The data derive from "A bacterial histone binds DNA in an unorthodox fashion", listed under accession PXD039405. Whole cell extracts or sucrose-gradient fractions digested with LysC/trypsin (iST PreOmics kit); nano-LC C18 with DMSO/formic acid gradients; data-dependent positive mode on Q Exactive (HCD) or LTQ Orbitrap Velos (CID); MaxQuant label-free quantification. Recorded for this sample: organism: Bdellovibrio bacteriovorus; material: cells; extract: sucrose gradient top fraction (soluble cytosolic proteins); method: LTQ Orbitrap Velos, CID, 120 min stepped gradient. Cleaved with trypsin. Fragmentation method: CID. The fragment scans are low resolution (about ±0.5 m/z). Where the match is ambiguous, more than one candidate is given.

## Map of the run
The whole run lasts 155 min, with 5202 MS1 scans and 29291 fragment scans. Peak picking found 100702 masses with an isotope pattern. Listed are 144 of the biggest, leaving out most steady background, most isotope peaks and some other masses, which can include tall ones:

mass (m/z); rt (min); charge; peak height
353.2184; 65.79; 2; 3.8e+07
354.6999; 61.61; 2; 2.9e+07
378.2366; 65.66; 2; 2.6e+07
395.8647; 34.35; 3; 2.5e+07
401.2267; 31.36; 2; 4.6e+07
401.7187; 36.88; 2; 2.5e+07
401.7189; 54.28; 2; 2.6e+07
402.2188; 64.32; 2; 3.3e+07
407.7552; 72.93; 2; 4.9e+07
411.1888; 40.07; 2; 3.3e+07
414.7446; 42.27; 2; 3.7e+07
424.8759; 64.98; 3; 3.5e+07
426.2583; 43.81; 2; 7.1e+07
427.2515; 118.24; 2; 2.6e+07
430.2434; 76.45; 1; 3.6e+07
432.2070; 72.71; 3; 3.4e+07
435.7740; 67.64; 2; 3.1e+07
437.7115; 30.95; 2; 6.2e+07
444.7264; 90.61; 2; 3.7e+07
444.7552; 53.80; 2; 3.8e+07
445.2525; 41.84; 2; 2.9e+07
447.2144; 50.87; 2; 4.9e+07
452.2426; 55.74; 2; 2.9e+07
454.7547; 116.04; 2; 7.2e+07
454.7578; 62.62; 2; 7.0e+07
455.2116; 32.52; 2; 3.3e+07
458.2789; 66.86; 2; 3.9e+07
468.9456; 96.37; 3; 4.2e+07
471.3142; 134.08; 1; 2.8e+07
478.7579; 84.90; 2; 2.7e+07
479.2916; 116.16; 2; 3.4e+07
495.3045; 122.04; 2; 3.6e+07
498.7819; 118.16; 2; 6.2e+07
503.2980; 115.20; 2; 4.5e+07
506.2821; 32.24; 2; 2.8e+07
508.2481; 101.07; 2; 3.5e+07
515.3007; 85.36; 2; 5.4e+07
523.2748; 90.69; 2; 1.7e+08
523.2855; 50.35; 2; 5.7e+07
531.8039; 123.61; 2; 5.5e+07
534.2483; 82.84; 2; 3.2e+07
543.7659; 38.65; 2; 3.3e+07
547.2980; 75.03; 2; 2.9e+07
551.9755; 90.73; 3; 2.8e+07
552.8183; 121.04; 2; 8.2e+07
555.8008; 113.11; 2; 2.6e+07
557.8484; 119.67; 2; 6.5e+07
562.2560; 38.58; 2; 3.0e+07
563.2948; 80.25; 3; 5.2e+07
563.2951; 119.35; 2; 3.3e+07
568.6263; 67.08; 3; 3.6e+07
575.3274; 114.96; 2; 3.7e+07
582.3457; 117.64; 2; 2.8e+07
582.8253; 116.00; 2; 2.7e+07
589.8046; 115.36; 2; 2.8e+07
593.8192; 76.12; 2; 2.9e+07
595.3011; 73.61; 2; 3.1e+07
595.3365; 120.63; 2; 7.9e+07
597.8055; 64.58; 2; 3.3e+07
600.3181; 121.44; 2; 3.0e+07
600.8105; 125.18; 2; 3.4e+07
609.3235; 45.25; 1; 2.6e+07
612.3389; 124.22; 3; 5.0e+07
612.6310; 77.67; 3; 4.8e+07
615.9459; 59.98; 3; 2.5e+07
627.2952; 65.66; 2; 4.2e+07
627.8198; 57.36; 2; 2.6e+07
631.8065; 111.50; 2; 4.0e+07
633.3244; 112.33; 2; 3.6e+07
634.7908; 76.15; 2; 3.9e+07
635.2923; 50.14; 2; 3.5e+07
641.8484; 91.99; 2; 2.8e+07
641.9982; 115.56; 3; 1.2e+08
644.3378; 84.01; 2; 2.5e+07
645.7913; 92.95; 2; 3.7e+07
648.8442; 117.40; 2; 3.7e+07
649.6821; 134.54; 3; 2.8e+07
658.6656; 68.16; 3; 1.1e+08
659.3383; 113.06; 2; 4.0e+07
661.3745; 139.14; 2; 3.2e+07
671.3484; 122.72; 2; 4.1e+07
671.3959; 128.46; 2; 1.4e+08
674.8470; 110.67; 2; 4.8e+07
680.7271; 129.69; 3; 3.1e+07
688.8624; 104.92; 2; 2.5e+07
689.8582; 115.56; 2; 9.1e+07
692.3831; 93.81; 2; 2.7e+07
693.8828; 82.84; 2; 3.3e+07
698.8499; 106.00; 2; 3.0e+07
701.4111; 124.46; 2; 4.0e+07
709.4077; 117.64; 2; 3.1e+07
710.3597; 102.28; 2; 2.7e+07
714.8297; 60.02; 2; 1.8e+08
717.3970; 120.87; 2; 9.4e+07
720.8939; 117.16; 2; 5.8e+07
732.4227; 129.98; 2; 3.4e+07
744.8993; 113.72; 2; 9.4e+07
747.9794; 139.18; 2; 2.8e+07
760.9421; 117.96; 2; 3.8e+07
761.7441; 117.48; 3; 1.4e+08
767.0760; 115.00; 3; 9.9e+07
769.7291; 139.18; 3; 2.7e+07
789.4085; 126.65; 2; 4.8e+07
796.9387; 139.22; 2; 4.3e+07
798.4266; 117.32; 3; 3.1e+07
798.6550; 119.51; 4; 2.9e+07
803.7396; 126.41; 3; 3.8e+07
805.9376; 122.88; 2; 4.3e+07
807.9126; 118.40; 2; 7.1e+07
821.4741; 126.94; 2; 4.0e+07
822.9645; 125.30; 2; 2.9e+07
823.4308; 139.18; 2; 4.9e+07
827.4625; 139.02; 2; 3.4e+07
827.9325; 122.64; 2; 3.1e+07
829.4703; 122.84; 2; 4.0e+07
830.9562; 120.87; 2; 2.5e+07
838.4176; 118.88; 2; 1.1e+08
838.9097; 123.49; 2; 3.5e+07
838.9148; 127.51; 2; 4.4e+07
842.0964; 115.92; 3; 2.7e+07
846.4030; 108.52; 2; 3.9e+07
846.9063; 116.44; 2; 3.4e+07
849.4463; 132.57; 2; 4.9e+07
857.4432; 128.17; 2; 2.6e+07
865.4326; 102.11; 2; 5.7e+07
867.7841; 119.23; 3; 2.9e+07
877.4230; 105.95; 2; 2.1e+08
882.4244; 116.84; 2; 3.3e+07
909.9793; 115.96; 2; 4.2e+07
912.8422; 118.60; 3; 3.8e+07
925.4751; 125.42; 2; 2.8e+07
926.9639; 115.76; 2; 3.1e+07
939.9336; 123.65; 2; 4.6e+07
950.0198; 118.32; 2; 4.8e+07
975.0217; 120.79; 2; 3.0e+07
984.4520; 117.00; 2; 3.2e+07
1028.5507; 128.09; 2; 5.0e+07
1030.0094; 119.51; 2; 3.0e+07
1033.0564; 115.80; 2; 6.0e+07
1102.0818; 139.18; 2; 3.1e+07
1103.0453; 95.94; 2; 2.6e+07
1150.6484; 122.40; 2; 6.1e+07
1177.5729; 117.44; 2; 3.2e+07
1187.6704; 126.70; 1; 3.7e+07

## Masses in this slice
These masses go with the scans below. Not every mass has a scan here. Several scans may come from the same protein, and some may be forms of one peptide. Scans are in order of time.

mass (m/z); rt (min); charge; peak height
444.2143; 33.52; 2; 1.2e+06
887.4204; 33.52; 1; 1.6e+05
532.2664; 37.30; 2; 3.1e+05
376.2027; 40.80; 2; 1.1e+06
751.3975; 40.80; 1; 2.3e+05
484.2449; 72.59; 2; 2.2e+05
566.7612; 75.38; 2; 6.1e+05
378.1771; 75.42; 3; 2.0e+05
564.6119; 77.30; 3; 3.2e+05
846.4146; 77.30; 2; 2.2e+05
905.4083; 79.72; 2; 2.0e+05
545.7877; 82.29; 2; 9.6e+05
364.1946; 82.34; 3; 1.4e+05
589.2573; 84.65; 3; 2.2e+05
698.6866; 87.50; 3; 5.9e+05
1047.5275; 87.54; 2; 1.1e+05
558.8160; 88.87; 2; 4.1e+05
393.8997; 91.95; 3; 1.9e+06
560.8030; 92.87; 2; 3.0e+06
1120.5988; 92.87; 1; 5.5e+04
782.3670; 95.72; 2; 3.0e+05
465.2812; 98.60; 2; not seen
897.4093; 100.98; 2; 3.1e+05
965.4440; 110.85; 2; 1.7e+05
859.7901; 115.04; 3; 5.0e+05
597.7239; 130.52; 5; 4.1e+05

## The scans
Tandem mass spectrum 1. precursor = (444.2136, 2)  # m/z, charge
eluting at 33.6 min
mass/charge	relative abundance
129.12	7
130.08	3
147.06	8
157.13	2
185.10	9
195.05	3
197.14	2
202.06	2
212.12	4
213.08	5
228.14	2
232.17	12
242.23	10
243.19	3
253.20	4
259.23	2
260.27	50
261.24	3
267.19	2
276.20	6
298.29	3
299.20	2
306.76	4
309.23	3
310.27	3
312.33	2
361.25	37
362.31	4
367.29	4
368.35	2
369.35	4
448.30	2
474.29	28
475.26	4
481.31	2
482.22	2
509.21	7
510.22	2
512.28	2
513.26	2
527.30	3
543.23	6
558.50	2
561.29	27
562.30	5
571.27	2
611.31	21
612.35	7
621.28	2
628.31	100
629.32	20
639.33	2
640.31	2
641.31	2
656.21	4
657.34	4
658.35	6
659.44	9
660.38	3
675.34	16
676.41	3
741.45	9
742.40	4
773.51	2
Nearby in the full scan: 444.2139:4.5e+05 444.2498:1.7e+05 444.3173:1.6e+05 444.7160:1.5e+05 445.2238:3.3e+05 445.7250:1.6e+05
Proposed sequence: DPNSIEGR - high, 99%
Protein: TolQ protein (tolQ, Q6MQI9)
Peak labels:
m/z 232.17: y(2)
m/z 361.25: y(3)
m/z 474.29: y(4)
m/z 561.29: y(5)
m/z 675.34: y(6)
m/z 213.08: b(2)
m/z 527.30: b(5)
m/z 656.21: b(6)
m/z 157.13: y(1)-18
m/z 543.23: y(5)-18
m/z 658.35: y(6)-17
m/z 195.05: b(2)-18
m/z 309.23: b(3)-18
m/z 509.21: b(5)-18
m/z 185.10: a(2)
m/z 628.31: a(6)
m/z 362.31: y(3) isotope
m/z 475.26: y(4) isotope
m/z 562.30: y(5) isotope
m/z 676.41: y(6) isotope

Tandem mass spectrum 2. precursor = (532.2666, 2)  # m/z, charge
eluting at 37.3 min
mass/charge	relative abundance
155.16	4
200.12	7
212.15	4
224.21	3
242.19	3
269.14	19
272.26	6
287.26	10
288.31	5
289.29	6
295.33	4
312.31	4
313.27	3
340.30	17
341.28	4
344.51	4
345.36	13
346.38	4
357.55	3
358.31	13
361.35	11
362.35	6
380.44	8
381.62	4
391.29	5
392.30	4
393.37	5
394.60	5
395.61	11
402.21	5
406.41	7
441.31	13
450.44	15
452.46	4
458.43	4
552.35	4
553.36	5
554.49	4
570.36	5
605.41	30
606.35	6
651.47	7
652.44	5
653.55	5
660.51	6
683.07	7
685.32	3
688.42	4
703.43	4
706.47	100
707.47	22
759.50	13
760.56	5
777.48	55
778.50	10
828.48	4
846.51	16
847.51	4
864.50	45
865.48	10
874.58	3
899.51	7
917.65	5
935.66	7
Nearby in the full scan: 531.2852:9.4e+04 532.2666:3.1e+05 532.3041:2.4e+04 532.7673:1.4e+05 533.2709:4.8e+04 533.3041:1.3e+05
Proposed sequence: AGASATEDTLK - high, 99%
Protein: Amine oxidase, flavin-containing (Bd2540, Q6MK71)
Peak labels:
m/z 361.35: y(3)
m/z 605.41: y(5)
m/z 706.47: y(6)
m/z 777.48: y(7)
m/z 864.50: y(8)
m/z 200.12: b(3)
m/z 287.26: b(4)
m/z 358.31: b(5)
m/z 703.43: b(8)
m/z 458.43: y(4)-18
m/z 688.42: y(6)-18
m/z 759.50: y(7)-18
m/z 846.51: y(8)-18
m/z 269.14: b(4)-18
m/z 340.30: b(5)-18
m/z 441.31: b(6)-18
m/z 570.36: b(7)-18
m/z 685.32: b(8)-18
m/z 899.51: b(10)-18
m/z 606.35: y(5) isotope
m/z 707.47: y(6) isotope
m/z 778.50: y(7) isotope
m/z 865.48: y(8) isotope

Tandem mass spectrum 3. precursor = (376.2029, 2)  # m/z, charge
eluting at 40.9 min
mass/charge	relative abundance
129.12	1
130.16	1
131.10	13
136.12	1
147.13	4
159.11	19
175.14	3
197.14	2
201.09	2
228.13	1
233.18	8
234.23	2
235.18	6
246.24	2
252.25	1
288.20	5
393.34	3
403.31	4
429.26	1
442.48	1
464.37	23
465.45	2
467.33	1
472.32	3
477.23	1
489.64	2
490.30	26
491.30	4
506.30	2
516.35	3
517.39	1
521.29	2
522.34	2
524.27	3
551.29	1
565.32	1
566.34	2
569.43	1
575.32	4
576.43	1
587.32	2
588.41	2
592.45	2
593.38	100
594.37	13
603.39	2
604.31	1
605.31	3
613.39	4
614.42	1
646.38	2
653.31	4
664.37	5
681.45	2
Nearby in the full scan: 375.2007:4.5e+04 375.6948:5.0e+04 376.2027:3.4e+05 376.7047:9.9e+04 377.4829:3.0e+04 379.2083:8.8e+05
Proposed sequence: SAEAFVK - high, 99%
Protein: Phosphoesterase (Bd3503, Q6MHN7)
Peak labels:
m/z 147.13: y(1)
m/z 246.24: y(2)
m/z 393.34: y(3)
m/z 464.37: y(4)
m/z 593.38: y(5)
m/z 664.37: y(6)
m/z 159.11: b(2)
m/z 288.20: b(3)
m/z 506.30: b(5)
m/z 605.31: b(6)
m/z 575.32: y(5)-18
m/z 587.32: b(6)-18
m/z 131.10: a(2)
m/z 465.45: y(4) isotope
m/z 594.37: y(5) isotope

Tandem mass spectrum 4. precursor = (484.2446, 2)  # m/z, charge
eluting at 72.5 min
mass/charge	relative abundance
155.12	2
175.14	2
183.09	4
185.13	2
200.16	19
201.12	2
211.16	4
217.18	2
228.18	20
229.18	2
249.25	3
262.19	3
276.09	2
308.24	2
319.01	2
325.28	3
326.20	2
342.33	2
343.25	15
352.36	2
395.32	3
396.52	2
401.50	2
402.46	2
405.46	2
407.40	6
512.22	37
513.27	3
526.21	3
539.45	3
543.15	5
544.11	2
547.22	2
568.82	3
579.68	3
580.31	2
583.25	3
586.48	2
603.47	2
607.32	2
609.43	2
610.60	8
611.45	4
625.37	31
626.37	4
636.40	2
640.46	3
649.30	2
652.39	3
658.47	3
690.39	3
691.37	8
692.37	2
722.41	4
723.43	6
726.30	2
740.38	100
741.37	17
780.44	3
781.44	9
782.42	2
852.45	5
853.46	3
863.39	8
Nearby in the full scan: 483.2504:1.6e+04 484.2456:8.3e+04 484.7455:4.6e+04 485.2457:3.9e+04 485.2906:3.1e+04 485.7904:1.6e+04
Proposed sequence: NLDLSYSR - high, 99%
Protein: Mvk protein (mvk, Q6MMJ8)
Peak labels:
m/z 175.14: y(1)
m/z 262.19: y(2)
m/z 512.22: y(4)
m/z 625.37: y(5)
m/z 740.38: y(6)
m/z 228.18: b(2)
m/z 343.25: b(3)
m/z 607.32: y(5)-18
m/z 722.41: y(6)-18
m/z 723.43: y(6)-17
m/z 211.16: b(2)-17
m/z 526.21: b(5)-17
m/z 200.16: a(2)
m/z 513.27: y(4) isotope
m/z 626.37: y(5) isotope
m/z 741.37: y(6) isotope

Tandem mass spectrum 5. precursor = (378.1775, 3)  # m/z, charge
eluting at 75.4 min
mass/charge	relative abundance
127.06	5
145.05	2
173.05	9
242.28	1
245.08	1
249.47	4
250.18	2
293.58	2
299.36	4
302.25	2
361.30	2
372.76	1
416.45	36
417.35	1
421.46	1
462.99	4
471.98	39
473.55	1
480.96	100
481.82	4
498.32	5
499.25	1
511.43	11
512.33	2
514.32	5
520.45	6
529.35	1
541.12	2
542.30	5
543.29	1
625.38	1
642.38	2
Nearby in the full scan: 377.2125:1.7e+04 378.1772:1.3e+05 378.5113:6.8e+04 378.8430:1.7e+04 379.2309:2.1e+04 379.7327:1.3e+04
Proposed sequence: GDESFVHWR - high, 99%
Protein: Phospholipase D family protein (Bd1516, Q6MMV7)
Peak labels:
m/z 361.30: y(2)
m/z 498.32: y(3)
m/z 299.36: y(4)^2+
m/z 416.45: y(6)^2+
m/z 480.96: y(7)^2+
m/z 173.05: b(2)
m/z 302.25: b(3)
m/z 471.98: y(7)-18^2+
m/z 145.05: a(2)
m/z 499.25: y(3) isotope

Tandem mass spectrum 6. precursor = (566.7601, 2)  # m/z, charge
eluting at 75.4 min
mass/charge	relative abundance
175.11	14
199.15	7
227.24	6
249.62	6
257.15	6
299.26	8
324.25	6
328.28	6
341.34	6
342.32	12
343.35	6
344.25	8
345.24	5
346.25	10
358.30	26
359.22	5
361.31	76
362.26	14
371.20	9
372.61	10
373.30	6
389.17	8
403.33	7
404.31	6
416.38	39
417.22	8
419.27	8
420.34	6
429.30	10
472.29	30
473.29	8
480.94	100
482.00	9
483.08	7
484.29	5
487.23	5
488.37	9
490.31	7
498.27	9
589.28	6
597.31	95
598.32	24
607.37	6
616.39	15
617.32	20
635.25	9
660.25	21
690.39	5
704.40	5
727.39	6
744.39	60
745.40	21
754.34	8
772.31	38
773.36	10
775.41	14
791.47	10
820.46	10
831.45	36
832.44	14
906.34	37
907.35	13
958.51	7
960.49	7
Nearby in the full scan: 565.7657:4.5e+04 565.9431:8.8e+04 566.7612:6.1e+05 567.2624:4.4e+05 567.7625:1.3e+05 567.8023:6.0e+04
The same neutral mass as scan 5, in a different charge state and at about the same time. Recurring here: scan 5's y(2), y(3), y(4)^2+, y(6)^2+ and y(7)^2+.
Proposed sequence: GDESFVHWR - high, 99%
Protein: Phospholipase D family protein (Bd1516, Q6MMV7)
Peak labels:
m/z 175.11: y(1)
m/z 361.31: y(2)
m/z 498.27: y(3)
m/z 597.31: y(4)
m/z 299.26: y(4)^2+
m/z 744.39: y(5)
m/z 372.61: y(5)^2+
m/z 831.45: y(6)
m/z 416.38: y(6)^2+
m/z 960.49: y(7)
m/z 480.94: y(7)^2+
m/z 389.17: b(4)
m/z 635.25: b(6)
m/z 772.31: b(7)
m/z 958.51: b(8)
m/z 344.25: y(2)-17
m/z 727.39: y(5)-17
m/z 371.20: b(4)-18
m/z 617.32: b(6)-18
m/z 754.34: b(7)-18
m/z 362.26: y(2) isotope
m/z 598.32: y(4) isotope
m/z 745.40: y(5) isotope
m/z 773.36: b(7) isotope
m/z 832.44: y(6) isotope

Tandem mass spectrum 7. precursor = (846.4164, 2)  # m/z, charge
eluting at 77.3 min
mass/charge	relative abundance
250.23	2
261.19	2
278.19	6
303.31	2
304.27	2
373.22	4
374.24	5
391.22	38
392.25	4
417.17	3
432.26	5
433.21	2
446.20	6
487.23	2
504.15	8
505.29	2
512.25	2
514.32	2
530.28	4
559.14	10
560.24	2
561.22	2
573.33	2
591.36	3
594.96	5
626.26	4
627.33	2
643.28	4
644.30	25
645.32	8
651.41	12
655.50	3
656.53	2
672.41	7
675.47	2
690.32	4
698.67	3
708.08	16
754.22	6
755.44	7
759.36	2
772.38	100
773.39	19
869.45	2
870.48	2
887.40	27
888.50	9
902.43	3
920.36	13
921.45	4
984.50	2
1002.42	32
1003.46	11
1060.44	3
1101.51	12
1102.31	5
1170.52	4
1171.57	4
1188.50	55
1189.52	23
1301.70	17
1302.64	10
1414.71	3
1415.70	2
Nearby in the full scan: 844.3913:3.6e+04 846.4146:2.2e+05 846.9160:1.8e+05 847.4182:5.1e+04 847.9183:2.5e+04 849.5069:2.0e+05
Proposed sequence: NYLISVDDPNEERK - high, 99%
Protein: Phospholipase D family protein (Bd1516, Q6MMV7)
Peak labels:
m/z 432.26: y(3)
m/z 561.22: y(4)
m/z 675.47: y(5)
m/z 772.38: y(6)
m/z 887.40: y(7)
m/z 1002.42: y(8)
m/z 1101.51: y(9)
m/z 1188.50: y(10)
m/z 594.96: y(10)^2+
m/z 1301.70: y(11)
m/z 651.41: y(11)^2+
m/z 1414.71: y(12)
m/z 708.08: y(12)^2+
m/z 278.19: b(2)
m/z 391.22: b(3)
m/z 504.15: b(4)
m/z 591.36: b(5)
m/z 690.32: b(6)
m/z 920.36: b(8)
m/z 755.44: y(6)-17
m/z 869.45: y(7)-18
m/z 984.50: y(8)-18
m/z 1170.52: y(10)-18
m/z 261.19: b(2)-17
m/z 373.22: b(3)-18
m/z 374.24: b(3)-17
m/z 487.23: b(4)-17
m/z 573.33: b(5)-18
m/z 672.41: b(6)-18
m/z 902.43: b(8)-18
m/z 392.25: b(3) isotope
m/z 505.29: b(4) isotope
m/z 773.39: y(6) isotope
m/z 888.50: y(7) isotope
m/z 921.45: b(8) isotope
m/z 1003.46: y(8) isotope
m/z 1189.52: y(10) isotope
m/z 1302.64: y(11) isotope
m/z 1415.70: y(12) isotope

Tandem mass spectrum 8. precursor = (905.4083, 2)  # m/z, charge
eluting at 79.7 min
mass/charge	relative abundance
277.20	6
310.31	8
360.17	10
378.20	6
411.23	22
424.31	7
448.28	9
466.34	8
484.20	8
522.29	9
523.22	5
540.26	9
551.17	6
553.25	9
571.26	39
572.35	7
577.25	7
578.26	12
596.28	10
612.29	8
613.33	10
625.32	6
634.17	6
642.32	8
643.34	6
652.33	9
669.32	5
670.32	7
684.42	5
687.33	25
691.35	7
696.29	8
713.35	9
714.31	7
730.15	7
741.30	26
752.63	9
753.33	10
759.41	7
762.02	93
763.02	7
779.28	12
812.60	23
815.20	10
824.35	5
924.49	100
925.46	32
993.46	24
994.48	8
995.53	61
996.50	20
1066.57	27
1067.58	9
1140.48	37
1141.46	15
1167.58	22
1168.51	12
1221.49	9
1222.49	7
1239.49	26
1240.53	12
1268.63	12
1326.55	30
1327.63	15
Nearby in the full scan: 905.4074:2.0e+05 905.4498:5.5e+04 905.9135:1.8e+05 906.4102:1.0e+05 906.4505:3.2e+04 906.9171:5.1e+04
Proposed sequence: ADTPVSVM(+15.99)TSNNESWR - high, 99%
Protein: Phospholipase D family protein (Bd1516, Q6MMV7)
Peak labels:
m/z 448.28: y(3)
m/z 577.25: y(4)
m/z 691.35: y(5)
m/z 993.46: y(8)
m/z 1140.48: y(9)
m/z 1239.49: y(10)
m/z 1326.55: y(11)
m/z 713.35: y(12)^2+
m/z 762.02: y(13)^2+
m/z 812.60: y(14)^2+
m/z 484.20: b(5)
m/z 571.26: b(6)
m/z 670.32: b(7)
m/z 1221.49: y(10)-18
m/z 466.34: b(5)-18
m/z 553.25: b(6)-18
m/z 652.33: b(7)-18
m/z 642.32: a(7)
m/z 572.35: b(6) isotope
m/z 994.48: y(8) isotope
m/z 1141.46: y(9) isotope
m/z 1240.53: y(10) isotope
m/z 1327.63: y(11) isotope

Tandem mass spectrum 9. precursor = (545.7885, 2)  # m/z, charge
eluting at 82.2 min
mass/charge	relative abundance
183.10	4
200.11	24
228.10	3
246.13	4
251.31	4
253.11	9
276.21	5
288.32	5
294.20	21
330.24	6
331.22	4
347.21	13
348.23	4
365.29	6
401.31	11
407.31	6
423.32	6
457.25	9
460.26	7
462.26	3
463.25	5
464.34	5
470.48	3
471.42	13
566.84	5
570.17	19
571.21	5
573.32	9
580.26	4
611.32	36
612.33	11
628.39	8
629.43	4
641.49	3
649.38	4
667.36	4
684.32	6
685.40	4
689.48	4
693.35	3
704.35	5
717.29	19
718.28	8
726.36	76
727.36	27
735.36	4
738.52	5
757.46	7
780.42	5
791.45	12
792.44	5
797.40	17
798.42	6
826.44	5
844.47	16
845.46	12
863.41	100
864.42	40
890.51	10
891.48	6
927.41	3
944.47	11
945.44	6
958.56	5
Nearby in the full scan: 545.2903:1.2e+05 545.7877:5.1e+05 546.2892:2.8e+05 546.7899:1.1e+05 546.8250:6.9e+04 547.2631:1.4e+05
Proposed sequence: NIHDGFIFK - high, 99%
Protein: Phospholipase D family protein (Bd1516, Q6MMV7)
Peak labels:
m/z 294.20: y(2)
m/z 407.31: y(3)
m/z 611.32: y(5)
m/z 726.36: y(6)
m/z 863.41: y(7)
m/z 228.10: b(2)
m/z 365.29: b(3)
m/z 684.32: b(6)
m/z 797.40: b(7)
m/z 944.47: b(8)
m/z 276.21: y(2)-18
m/z 958.56: y(8)-18
m/z 347.21: b(3)-18
m/z 462.26: b(4)-18
m/z 463.25: b(4)-17
m/z 667.36: b(6)-17
m/z 780.42: b(7)-17
m/z 927.41: b(8)-17
m/z 200.11: a(2)
m/z 612.33: y(5) isotope
m/z 685.40: b(6) isotope
m/z 727.36: y(6) isotope
m/z 798.42: b(7) isotope
m/z 864.42: y(7) isotope
m/z 945.44: b(8) isotope

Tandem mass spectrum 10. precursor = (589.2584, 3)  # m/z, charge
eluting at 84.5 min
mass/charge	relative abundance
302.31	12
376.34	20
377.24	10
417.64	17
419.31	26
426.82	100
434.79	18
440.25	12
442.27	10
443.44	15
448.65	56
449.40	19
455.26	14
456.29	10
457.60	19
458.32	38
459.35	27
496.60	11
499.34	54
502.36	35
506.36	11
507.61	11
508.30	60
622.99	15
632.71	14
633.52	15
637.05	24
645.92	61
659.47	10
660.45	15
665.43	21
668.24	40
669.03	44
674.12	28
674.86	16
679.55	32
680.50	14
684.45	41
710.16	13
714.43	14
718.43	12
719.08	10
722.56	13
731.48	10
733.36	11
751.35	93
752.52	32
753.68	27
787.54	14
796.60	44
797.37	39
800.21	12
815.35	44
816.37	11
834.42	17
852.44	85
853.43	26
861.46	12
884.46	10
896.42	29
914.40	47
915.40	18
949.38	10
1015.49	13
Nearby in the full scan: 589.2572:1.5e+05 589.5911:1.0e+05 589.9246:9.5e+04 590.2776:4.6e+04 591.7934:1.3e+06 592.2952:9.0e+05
Proposed sequence: NEHFDATVTC(+57.02)DGPFR - high, 99%
Protein: Phospholipase D family protein (Bd1516, Q6MMV7)
Peak labels:
m/z 419.31: y(3)
m/z 751.35: y(6)
m/z 376.34: y(6)^2+
m/z 852.44: y(7)
m/z 426.82: y(7)^2+
m/z 815.35: b(7)
m/z 914.40: b(8)
m/z 1015.49: b(9)
m/z 508.30: b(9)^2+
m/z 645.92: b(11)^2+
m/z 796.60: b(14)^2+
m/z 733.36: y(6)-18
m/z 896.42: b(8)-18
m/z 665.43: b(12)-18^2+
m/z 787.54: b(14)-18^2+
m/z 752.52: y(6) isotope
m/z 816.37: b(7) isotope
m/z 853.43: y(7) isotope
m/z 915.40: b(8) isotope

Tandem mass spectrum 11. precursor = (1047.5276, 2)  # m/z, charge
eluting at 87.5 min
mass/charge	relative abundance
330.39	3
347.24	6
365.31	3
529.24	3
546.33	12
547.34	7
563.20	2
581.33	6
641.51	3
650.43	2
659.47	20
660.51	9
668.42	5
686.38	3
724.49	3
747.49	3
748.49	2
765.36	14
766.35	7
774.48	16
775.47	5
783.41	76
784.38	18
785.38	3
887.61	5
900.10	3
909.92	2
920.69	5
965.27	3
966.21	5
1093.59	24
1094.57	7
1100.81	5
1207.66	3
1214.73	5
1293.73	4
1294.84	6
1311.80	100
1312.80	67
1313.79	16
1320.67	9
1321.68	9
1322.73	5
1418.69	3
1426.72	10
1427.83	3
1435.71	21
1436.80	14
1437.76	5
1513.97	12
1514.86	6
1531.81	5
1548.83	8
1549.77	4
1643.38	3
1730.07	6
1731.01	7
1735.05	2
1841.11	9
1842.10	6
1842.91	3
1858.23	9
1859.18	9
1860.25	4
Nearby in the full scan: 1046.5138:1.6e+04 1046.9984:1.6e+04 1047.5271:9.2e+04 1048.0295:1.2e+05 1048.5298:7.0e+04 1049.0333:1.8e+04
Proposed sequence: HVQSESDPNVNIDIGQTIK - high, 99%
Protein: Putative membrane protein (Bd2674, Q6MJU4)
Peak labels:
m/z 546.33: y(5)
m/z 659.47: y(6)
m/z 774.48: y(7)
m/z 887.61: y(8)
m/z 1100.81: y(10)
m/z 1214.73: y(11)
m/z 1311.80: y(12)
m/z 1426.72: y(13)
m/z 1513.97: y(14)
m/z 1730.07: y(16)
m/z 365.31: b(3)
m/z 581.33: b(5)
m/z 668.42: b(6)
m/z 783.41: b(7)
m/z 1093.59: b(10)
m/z 1207.66: b(11)
m/z 1320.67: b(12)
m/z 1435.71: b(13)
m/z 1548.83: b(14)
m/z 641.51: y(6)-18
m/z 1293.73: y(12)-18
m/z 1294.84: y(12)-17
m/z 347.24: b(3)-18
m/z 563.20: b(5)-18
m/z 650.43: b(6)-18
m/z 765.36: b(7)-18
m/z 1418.69: b(13)-17
m/z 1531.81: b(14)-17
m/z 660.51: y(6) isotope
m/z 775.47: y(7) isotope
m/z 784.38: b(7) isotope
m/z 1094.57: b(10) isotope
m/z 1312.80: y(12) isotope
m/z 1321.68: b(12) isotope
m/z 1427.83: y(13) isotope
m/z 1436.80: b(13) isotope
m/z 1514.86: y(14) isotope
m/z 1549.77: b(14) isotope
m/z 1731.01: y(16) isotope

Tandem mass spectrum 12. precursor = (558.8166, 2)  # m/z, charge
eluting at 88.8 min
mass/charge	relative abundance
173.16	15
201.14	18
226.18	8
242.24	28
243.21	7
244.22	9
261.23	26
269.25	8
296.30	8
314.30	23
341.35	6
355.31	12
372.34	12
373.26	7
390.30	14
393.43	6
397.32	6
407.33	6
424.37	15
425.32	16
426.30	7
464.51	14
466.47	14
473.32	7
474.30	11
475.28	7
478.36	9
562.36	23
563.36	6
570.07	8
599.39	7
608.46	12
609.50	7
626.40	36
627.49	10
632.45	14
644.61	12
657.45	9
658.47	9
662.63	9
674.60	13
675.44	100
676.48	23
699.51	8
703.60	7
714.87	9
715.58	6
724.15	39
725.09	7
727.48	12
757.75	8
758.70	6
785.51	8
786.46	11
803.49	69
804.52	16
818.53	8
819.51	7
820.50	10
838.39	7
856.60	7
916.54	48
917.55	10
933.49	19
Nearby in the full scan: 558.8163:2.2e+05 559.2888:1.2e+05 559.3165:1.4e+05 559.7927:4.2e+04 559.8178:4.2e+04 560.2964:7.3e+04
Proposed sequence: SLLQIATENK - high, 99%
Protein: 2Fe-2S ferredoxin-type domain-containing protein (Bd1190, Q6MNQ1)
Peak labels:
m/z 261.23: y(2)
m/z 390.30: y(3)
m/z 562.36: y(5)
m/z 675.44: y(6)
m/z 803.49: y(7)
m/z 916.54: y(8)
m/z 201.14: b(2)
m/z 314.30: b(3)
m/z 626.40: b(6)
m/z 727.48: b(7)
m/z 856.60: b(8)
m/z 244.22: y(2)-17
m/z 473.32: y(4)-18
m/z 474.30: y(4)-17
m/z 657.45: y(6)-18
m/z 785.51: y(7)-18
m/z 786.46: y(7)-17
m/z 296.30: b(3)-18
m/z 424.37: b(4)-18
m/z 425.32: b(4)-17
m/z 608.46: b(6)-18
m/z 173.16: a(2)
m/z 699.51: a(7)
m/z 563.36: y(5) isotope
m/z 627.49: b(6) isotope
m/z 676.48: y(6) isotope
m/z 804.52: y(7) isotope
m/z 917.55: y(8) isotope

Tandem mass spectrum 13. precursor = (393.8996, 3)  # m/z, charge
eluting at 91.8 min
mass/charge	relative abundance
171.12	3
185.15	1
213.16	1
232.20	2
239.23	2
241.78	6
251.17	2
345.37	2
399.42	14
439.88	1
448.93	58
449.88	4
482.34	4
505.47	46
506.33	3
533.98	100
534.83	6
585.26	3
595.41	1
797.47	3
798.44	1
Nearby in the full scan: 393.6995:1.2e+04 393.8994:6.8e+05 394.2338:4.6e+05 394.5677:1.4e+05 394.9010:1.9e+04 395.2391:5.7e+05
Proposed sequence: IGIVSDIHIGR - high, 99%
Protein: Phosphoesterase (Bd3503, Q6MHN7)
Peak labels:
m/z 232.20: y(2)
m/z 345.37: y(3)
m/z 482.34: y(4)
m/z 241.78: y(4)^2+
m/z 595.41: y(5)
m/z 797.47: y(7)
m/z 399.42: y(7)^2+
m/z 448.93: y(8)^2+
m/z 505.47: y(9)^2+
m/z 533.98: y(10)^2+
m/z 171.12: b(2)
m/z 585.26: b(6)
m/z 798.44: y(7) isotope

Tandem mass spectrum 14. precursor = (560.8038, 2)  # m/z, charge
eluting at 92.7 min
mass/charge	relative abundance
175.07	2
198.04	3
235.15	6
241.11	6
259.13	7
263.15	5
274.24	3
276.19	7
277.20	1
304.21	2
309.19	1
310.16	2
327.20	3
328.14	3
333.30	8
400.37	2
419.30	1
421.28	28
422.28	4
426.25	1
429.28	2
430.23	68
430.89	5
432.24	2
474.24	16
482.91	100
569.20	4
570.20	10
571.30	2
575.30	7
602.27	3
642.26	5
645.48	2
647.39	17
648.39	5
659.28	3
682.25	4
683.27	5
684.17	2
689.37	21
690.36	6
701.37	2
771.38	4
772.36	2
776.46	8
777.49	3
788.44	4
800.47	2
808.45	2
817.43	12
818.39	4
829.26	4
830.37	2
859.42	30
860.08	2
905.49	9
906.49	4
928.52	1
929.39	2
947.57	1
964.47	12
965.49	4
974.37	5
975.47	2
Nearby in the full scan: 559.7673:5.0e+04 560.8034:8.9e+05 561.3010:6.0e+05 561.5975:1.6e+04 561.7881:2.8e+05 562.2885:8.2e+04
Proposed sequence: GVFQNLESVK - high, 98%
Protein: TolQ protein (tolQ, Q6MQI9)
Peak labels:
m/z 333.30: y(3)
m/z 575.30: y(5)
m/z 689.37: y(6)
m/z 817.43: y(7)
m/z 964.47: y(8)
m/z 482.91: y(8)^2+
m/z 304.21: b(3)
m/z 432.24: b(4)
m/z 659.28: b(6)
m/z 788.44: b(7)
m/z 974.37: b(9)
m/z 642.26: b(6)-17
m/z 771.38: b(7)-17
m/z 276.19: a(3)
m/z 474.24: y(8)-18^2+ or y(8)-17^2+
m/z 690.36: y(6) isotope
m/z 772.36: b(7)-17 isotope
m/z 818.39: y(7) isotope
m/z 965.49: y(8) isotope
m/z 975.47: b(9) isotope

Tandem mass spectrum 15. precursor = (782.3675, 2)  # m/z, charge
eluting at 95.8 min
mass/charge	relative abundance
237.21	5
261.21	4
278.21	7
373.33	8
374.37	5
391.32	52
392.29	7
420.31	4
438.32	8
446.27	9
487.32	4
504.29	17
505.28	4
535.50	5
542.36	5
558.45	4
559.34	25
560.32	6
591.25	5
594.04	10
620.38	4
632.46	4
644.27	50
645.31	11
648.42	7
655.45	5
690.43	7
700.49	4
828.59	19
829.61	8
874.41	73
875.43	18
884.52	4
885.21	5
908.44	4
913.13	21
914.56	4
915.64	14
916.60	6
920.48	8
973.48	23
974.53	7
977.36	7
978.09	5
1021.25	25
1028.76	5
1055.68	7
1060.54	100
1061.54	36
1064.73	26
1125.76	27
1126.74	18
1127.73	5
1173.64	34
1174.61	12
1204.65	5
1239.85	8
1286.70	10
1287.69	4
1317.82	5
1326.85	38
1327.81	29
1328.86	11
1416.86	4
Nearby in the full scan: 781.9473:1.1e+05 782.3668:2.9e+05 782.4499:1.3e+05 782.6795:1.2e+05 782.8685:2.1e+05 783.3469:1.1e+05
Against scan 7, this peptide measures about 128.10 Da lighter. The peaks in common include scan 7's b(2), b(3), b(4), b(5), b(6) and b(8). Shifted by that mass: scan 7's y(6) to 644.27 (y(5) here), y(8) to 874.41 (y(7) here), y(9) to 973.48 (y(8) here), y(10) to 1060.54 (y(9) here), y(11) to 1173.64 (y(10) here).
Proposed sequence: NYLISVDDPNEER - high, 99%
Protein: Phospholipase D family protein (Bd1516, Q6MMV7)
Peak labels:
m/z 644.27: y(5)
m/z 874.41: y(7)
m/z 973.48: y(8)
m/z 1060.54: y(9)
m/z 1173.64: y(10)
m/z 1286.70: y(11)
m/z 278.21: b(2)
m/z 391.32: b(3)
m/z 504.29: b(4)
m/z 591.25: b(5)
m/z 690.43: b(6)
m/z 920.48: b(8)
m/z 261.21: b(2)-17
m/z 373.33: b(3)-18
m/z 392.29: b(3) isotope
m/z 505.28: b(4) isotope
m/z 645.31: y(5) isotope
m/z 875.43: y(7) isotope
m/z 974.53: y(8) isotope
m/z 1061.54: y(9) isotope
m/z 1174.61: y(10) isotope
m/z 1287.69: y(11) isotope

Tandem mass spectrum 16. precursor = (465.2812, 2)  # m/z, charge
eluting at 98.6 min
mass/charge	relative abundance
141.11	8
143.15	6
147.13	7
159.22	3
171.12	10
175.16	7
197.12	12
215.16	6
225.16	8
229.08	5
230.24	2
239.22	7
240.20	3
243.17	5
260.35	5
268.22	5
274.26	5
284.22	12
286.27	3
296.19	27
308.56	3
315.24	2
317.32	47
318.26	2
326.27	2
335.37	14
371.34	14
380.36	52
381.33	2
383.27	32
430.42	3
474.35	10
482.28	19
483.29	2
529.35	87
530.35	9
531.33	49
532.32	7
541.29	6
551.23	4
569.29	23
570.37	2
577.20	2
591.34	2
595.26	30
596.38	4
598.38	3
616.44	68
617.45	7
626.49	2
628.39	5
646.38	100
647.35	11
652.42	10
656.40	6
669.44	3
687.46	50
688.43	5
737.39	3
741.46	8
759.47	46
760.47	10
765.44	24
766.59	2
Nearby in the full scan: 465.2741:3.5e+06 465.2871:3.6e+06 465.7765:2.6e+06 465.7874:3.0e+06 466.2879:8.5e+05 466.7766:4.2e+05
Proposed sequence: not identified

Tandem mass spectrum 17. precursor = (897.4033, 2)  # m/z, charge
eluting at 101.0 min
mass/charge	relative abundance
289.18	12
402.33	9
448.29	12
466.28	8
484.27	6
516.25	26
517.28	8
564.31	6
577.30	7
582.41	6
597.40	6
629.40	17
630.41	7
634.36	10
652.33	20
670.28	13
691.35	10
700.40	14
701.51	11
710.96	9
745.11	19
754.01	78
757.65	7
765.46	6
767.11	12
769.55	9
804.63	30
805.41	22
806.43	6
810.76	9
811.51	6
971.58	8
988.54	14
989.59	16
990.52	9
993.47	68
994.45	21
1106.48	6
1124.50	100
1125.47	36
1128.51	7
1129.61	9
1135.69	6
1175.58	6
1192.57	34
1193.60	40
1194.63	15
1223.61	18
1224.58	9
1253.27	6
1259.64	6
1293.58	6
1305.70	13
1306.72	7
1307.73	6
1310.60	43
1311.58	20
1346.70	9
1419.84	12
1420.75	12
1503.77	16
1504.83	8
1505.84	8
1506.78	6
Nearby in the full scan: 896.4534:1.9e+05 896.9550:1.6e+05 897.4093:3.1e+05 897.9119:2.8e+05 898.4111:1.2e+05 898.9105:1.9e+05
Against scan 8, this peptide measures about 16.01 Da lighter. Recurring here: scan 8's b(5), b(7), y(3), y(4), y(5) and y(8). Shifted by that mass, divided by the ion's charge: scan 8's y(9) to 1124.50, y(10) to 1223.61, y(11) to 1310.60, y(13)^2+ to 754.01, y(14)^2+ to 804.63.
Proposed sequence: ADTPVSVMTSNNESWR - fairly high, 90%
Protein: Phospholipase D family protein (Bd1516, Q6MMV7)
Peak labels:
m/z 448.29: y(3)
m/z 577.30: y(4)
m/z 691.35: y(5)
m/z 805.41: y(6)
m/z 993.47: y(8)
m/z 1124.50: y(9)
m/z 1223.61: y(10)
m/z 1310.60: y(11)
m/z 754.01: y(13)^2+
m/z 804.63: y(14)^2+
m/z 484.27: b(5)
m/z 670.28: b(7)
m/z 989.59: b(10)
m/z 1346.70: b(13)
m/z 1106.48: y(9)-18
m/z 1293.58: y(11)-17
m/z 745.11: y(13)-18^2+
m/z 466.28: b(5)-18
m/z 652.33: b(7)-18
m/z 971.58: b(10)-18
m/z 806.43: y(6) isotope
m/z 990.52: b(10) isotope
m/z 994.45: y(8) isotope
m/z 1125.47: y(9) isotope
m/z 1224.58: y(10) isotope
m/z 1311.58: y(11) isotope

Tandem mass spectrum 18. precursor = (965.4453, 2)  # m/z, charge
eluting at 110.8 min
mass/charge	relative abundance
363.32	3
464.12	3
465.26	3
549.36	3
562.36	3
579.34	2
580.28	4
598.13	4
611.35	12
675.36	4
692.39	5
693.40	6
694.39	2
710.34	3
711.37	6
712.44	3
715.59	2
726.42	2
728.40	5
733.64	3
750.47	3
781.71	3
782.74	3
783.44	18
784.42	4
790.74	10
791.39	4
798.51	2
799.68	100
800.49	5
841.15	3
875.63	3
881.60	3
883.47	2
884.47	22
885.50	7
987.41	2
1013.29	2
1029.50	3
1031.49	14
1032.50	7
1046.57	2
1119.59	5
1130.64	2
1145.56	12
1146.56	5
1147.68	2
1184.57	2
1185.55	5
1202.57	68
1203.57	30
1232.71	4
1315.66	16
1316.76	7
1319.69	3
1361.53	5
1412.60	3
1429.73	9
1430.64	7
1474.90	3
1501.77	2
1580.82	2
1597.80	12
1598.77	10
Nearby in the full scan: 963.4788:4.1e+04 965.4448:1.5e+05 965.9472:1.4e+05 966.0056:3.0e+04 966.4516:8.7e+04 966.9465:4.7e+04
Proposed sequence: SGSTPANLGNFTGDFTSEK - high, 99%
Protein: Amine oxidase, flavin-containing (Bd2540, Q6MK71)
Peak labels:
m/z 363.32: y(3)
m/z 611.35: y(5)
m/z 726.42: y(6)
m/z 783.44: y(7)
m/z 884.47: y(8)
m/z 1031.49: y(9)
m/z 1145.56: y(10)
m/z 1202.57: y(11)
m/z 1315.66: y(12)
m/z 1429.73: y(13)
m/z 1597.80: y(15)
m/z 799.68: y(15)^2+
m/z 728.40: b(8)
m/z 1046.57: b(11)
m/z 1319.69: b(14)
m/z 1184.57: y(11)-18
m/z 1185.55: y(11)-17
m/z 1412.60: y(13)-17
m/z 1580.82: y(15)-17
m/z 710.34: b(8)-18
m/z 711.37: b(8)-17
m/z 881.60: b(10)-18
m/z 1029.50: b(11)-17
m/z 1130.64: b(12)-17
m/z 1119.59: a(12)
m/z 712.44: b(8)-17 isotope
m/z 784.42: y(7) isotope
m/z 885.50: y(8) isotope
m/z 1032.50: y(9) isotope
m/z 1146.56: y(10) isotope
m/z 1203.57: y(11) isotope
m/z 1316.76: y(12) isotope
m/z 1430.64: y(13) isotope
m/z 1598.77: y(15) isotope

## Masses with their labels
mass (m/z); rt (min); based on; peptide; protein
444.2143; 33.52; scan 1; DPNSIEGR; tolQ
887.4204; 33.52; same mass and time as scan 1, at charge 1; DPNSIEGR; tolQ
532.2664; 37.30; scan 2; AGASATEDTLK; Amine oxidase, flavin-containing (Q6MK71)
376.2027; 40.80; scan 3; SAEAFVK; Phosphoesterase (Q6MHN7)
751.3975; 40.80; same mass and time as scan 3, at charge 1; SAEAFVK; Phosphoesterase (Q6MHN7)
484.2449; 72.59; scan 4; NLDLSYSR; mvk
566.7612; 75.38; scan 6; GDESFVHWR; Phospholipase D family protein (Q6MMV7)
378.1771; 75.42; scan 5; GDESFVHWR; Phospholipase D family protein (Q6MMV7)
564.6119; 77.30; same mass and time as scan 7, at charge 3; NYLISVDDPNEERK; Phospholipase D family protein (Q6MMV7)
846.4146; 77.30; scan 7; NYLISVDDPNEERK; Phospholipase D family protein (Q6MMV7)
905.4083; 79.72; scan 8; ADTPVSVM(+15.99)TSNNESWR; Phospholipase D family protein (Q6MMV7)
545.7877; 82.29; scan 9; NIHDGFIFK; Phospholipase D family protein (Q6MMV7)
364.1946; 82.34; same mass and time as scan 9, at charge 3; NIHDGFIFK; Phospholipase D family protein (Q6MMV7)
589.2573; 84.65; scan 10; NEHFDATVTC(+57.02)DGPFR; Phospholipase D family protein (Q6MMV7)
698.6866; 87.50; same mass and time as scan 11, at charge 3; HVQSESDPNVNIDIGQTIK; Putative membrane protein (Q6MJU4)
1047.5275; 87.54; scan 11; HVQSESDPNVNIDIGQTIK; Putative membrane protein (Q6MJU4)
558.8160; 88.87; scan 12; SLLQIATENK; 2Fe-2S ferredoxin-type domain-containing protein (Q6MNQ1)
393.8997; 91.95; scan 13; IGIVSDIHIGR; Phosphoesterase (Q6MHN7)
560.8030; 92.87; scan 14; GVFQNLESVK; tolQ
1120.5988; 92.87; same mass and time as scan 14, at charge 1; GVFQNLESVK; tolQ
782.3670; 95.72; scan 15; NYLISVDDPNEER; Phospholipase D family protein (Q6MMV7)
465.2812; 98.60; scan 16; unknown; -
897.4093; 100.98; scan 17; ADTPVSVMTSNNESWR; Phospholipase D family protein (Q6MMV7)
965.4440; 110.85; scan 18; SGSTPANLGNFTGDFTSEK; Amine oxidase, flavin-containing (Q6MK71)
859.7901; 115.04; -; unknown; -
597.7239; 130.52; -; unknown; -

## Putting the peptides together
- Scans 1 and 14: 2 peptides of TolQ protein (tolQ, Q6MQI9). These scans cover residues 71-78 and 188-197 of its 209 residues.
- Scans 2 and 18: 2 peptides of Amine oxidase, flavin-containing (Bd2540, Q6MK71). These scans cover residues 369-387 and 414-424 of its 512 residues.
- Scans 3 and 13: 2 peptides of Phosphoesterase (Bd3503, Q6MHN7). These scans cover residues 52-62 and 96-102 of its 278 residues.
- Scans 5, 6, 7, 8, 9, 10, 15 and 17: 6 peptides of Phospholipase D family protein (Bd1516, Q6MMV7). These scans cover residues 130-145, 186-214, 475-483 and 499-507 of its 742 residues.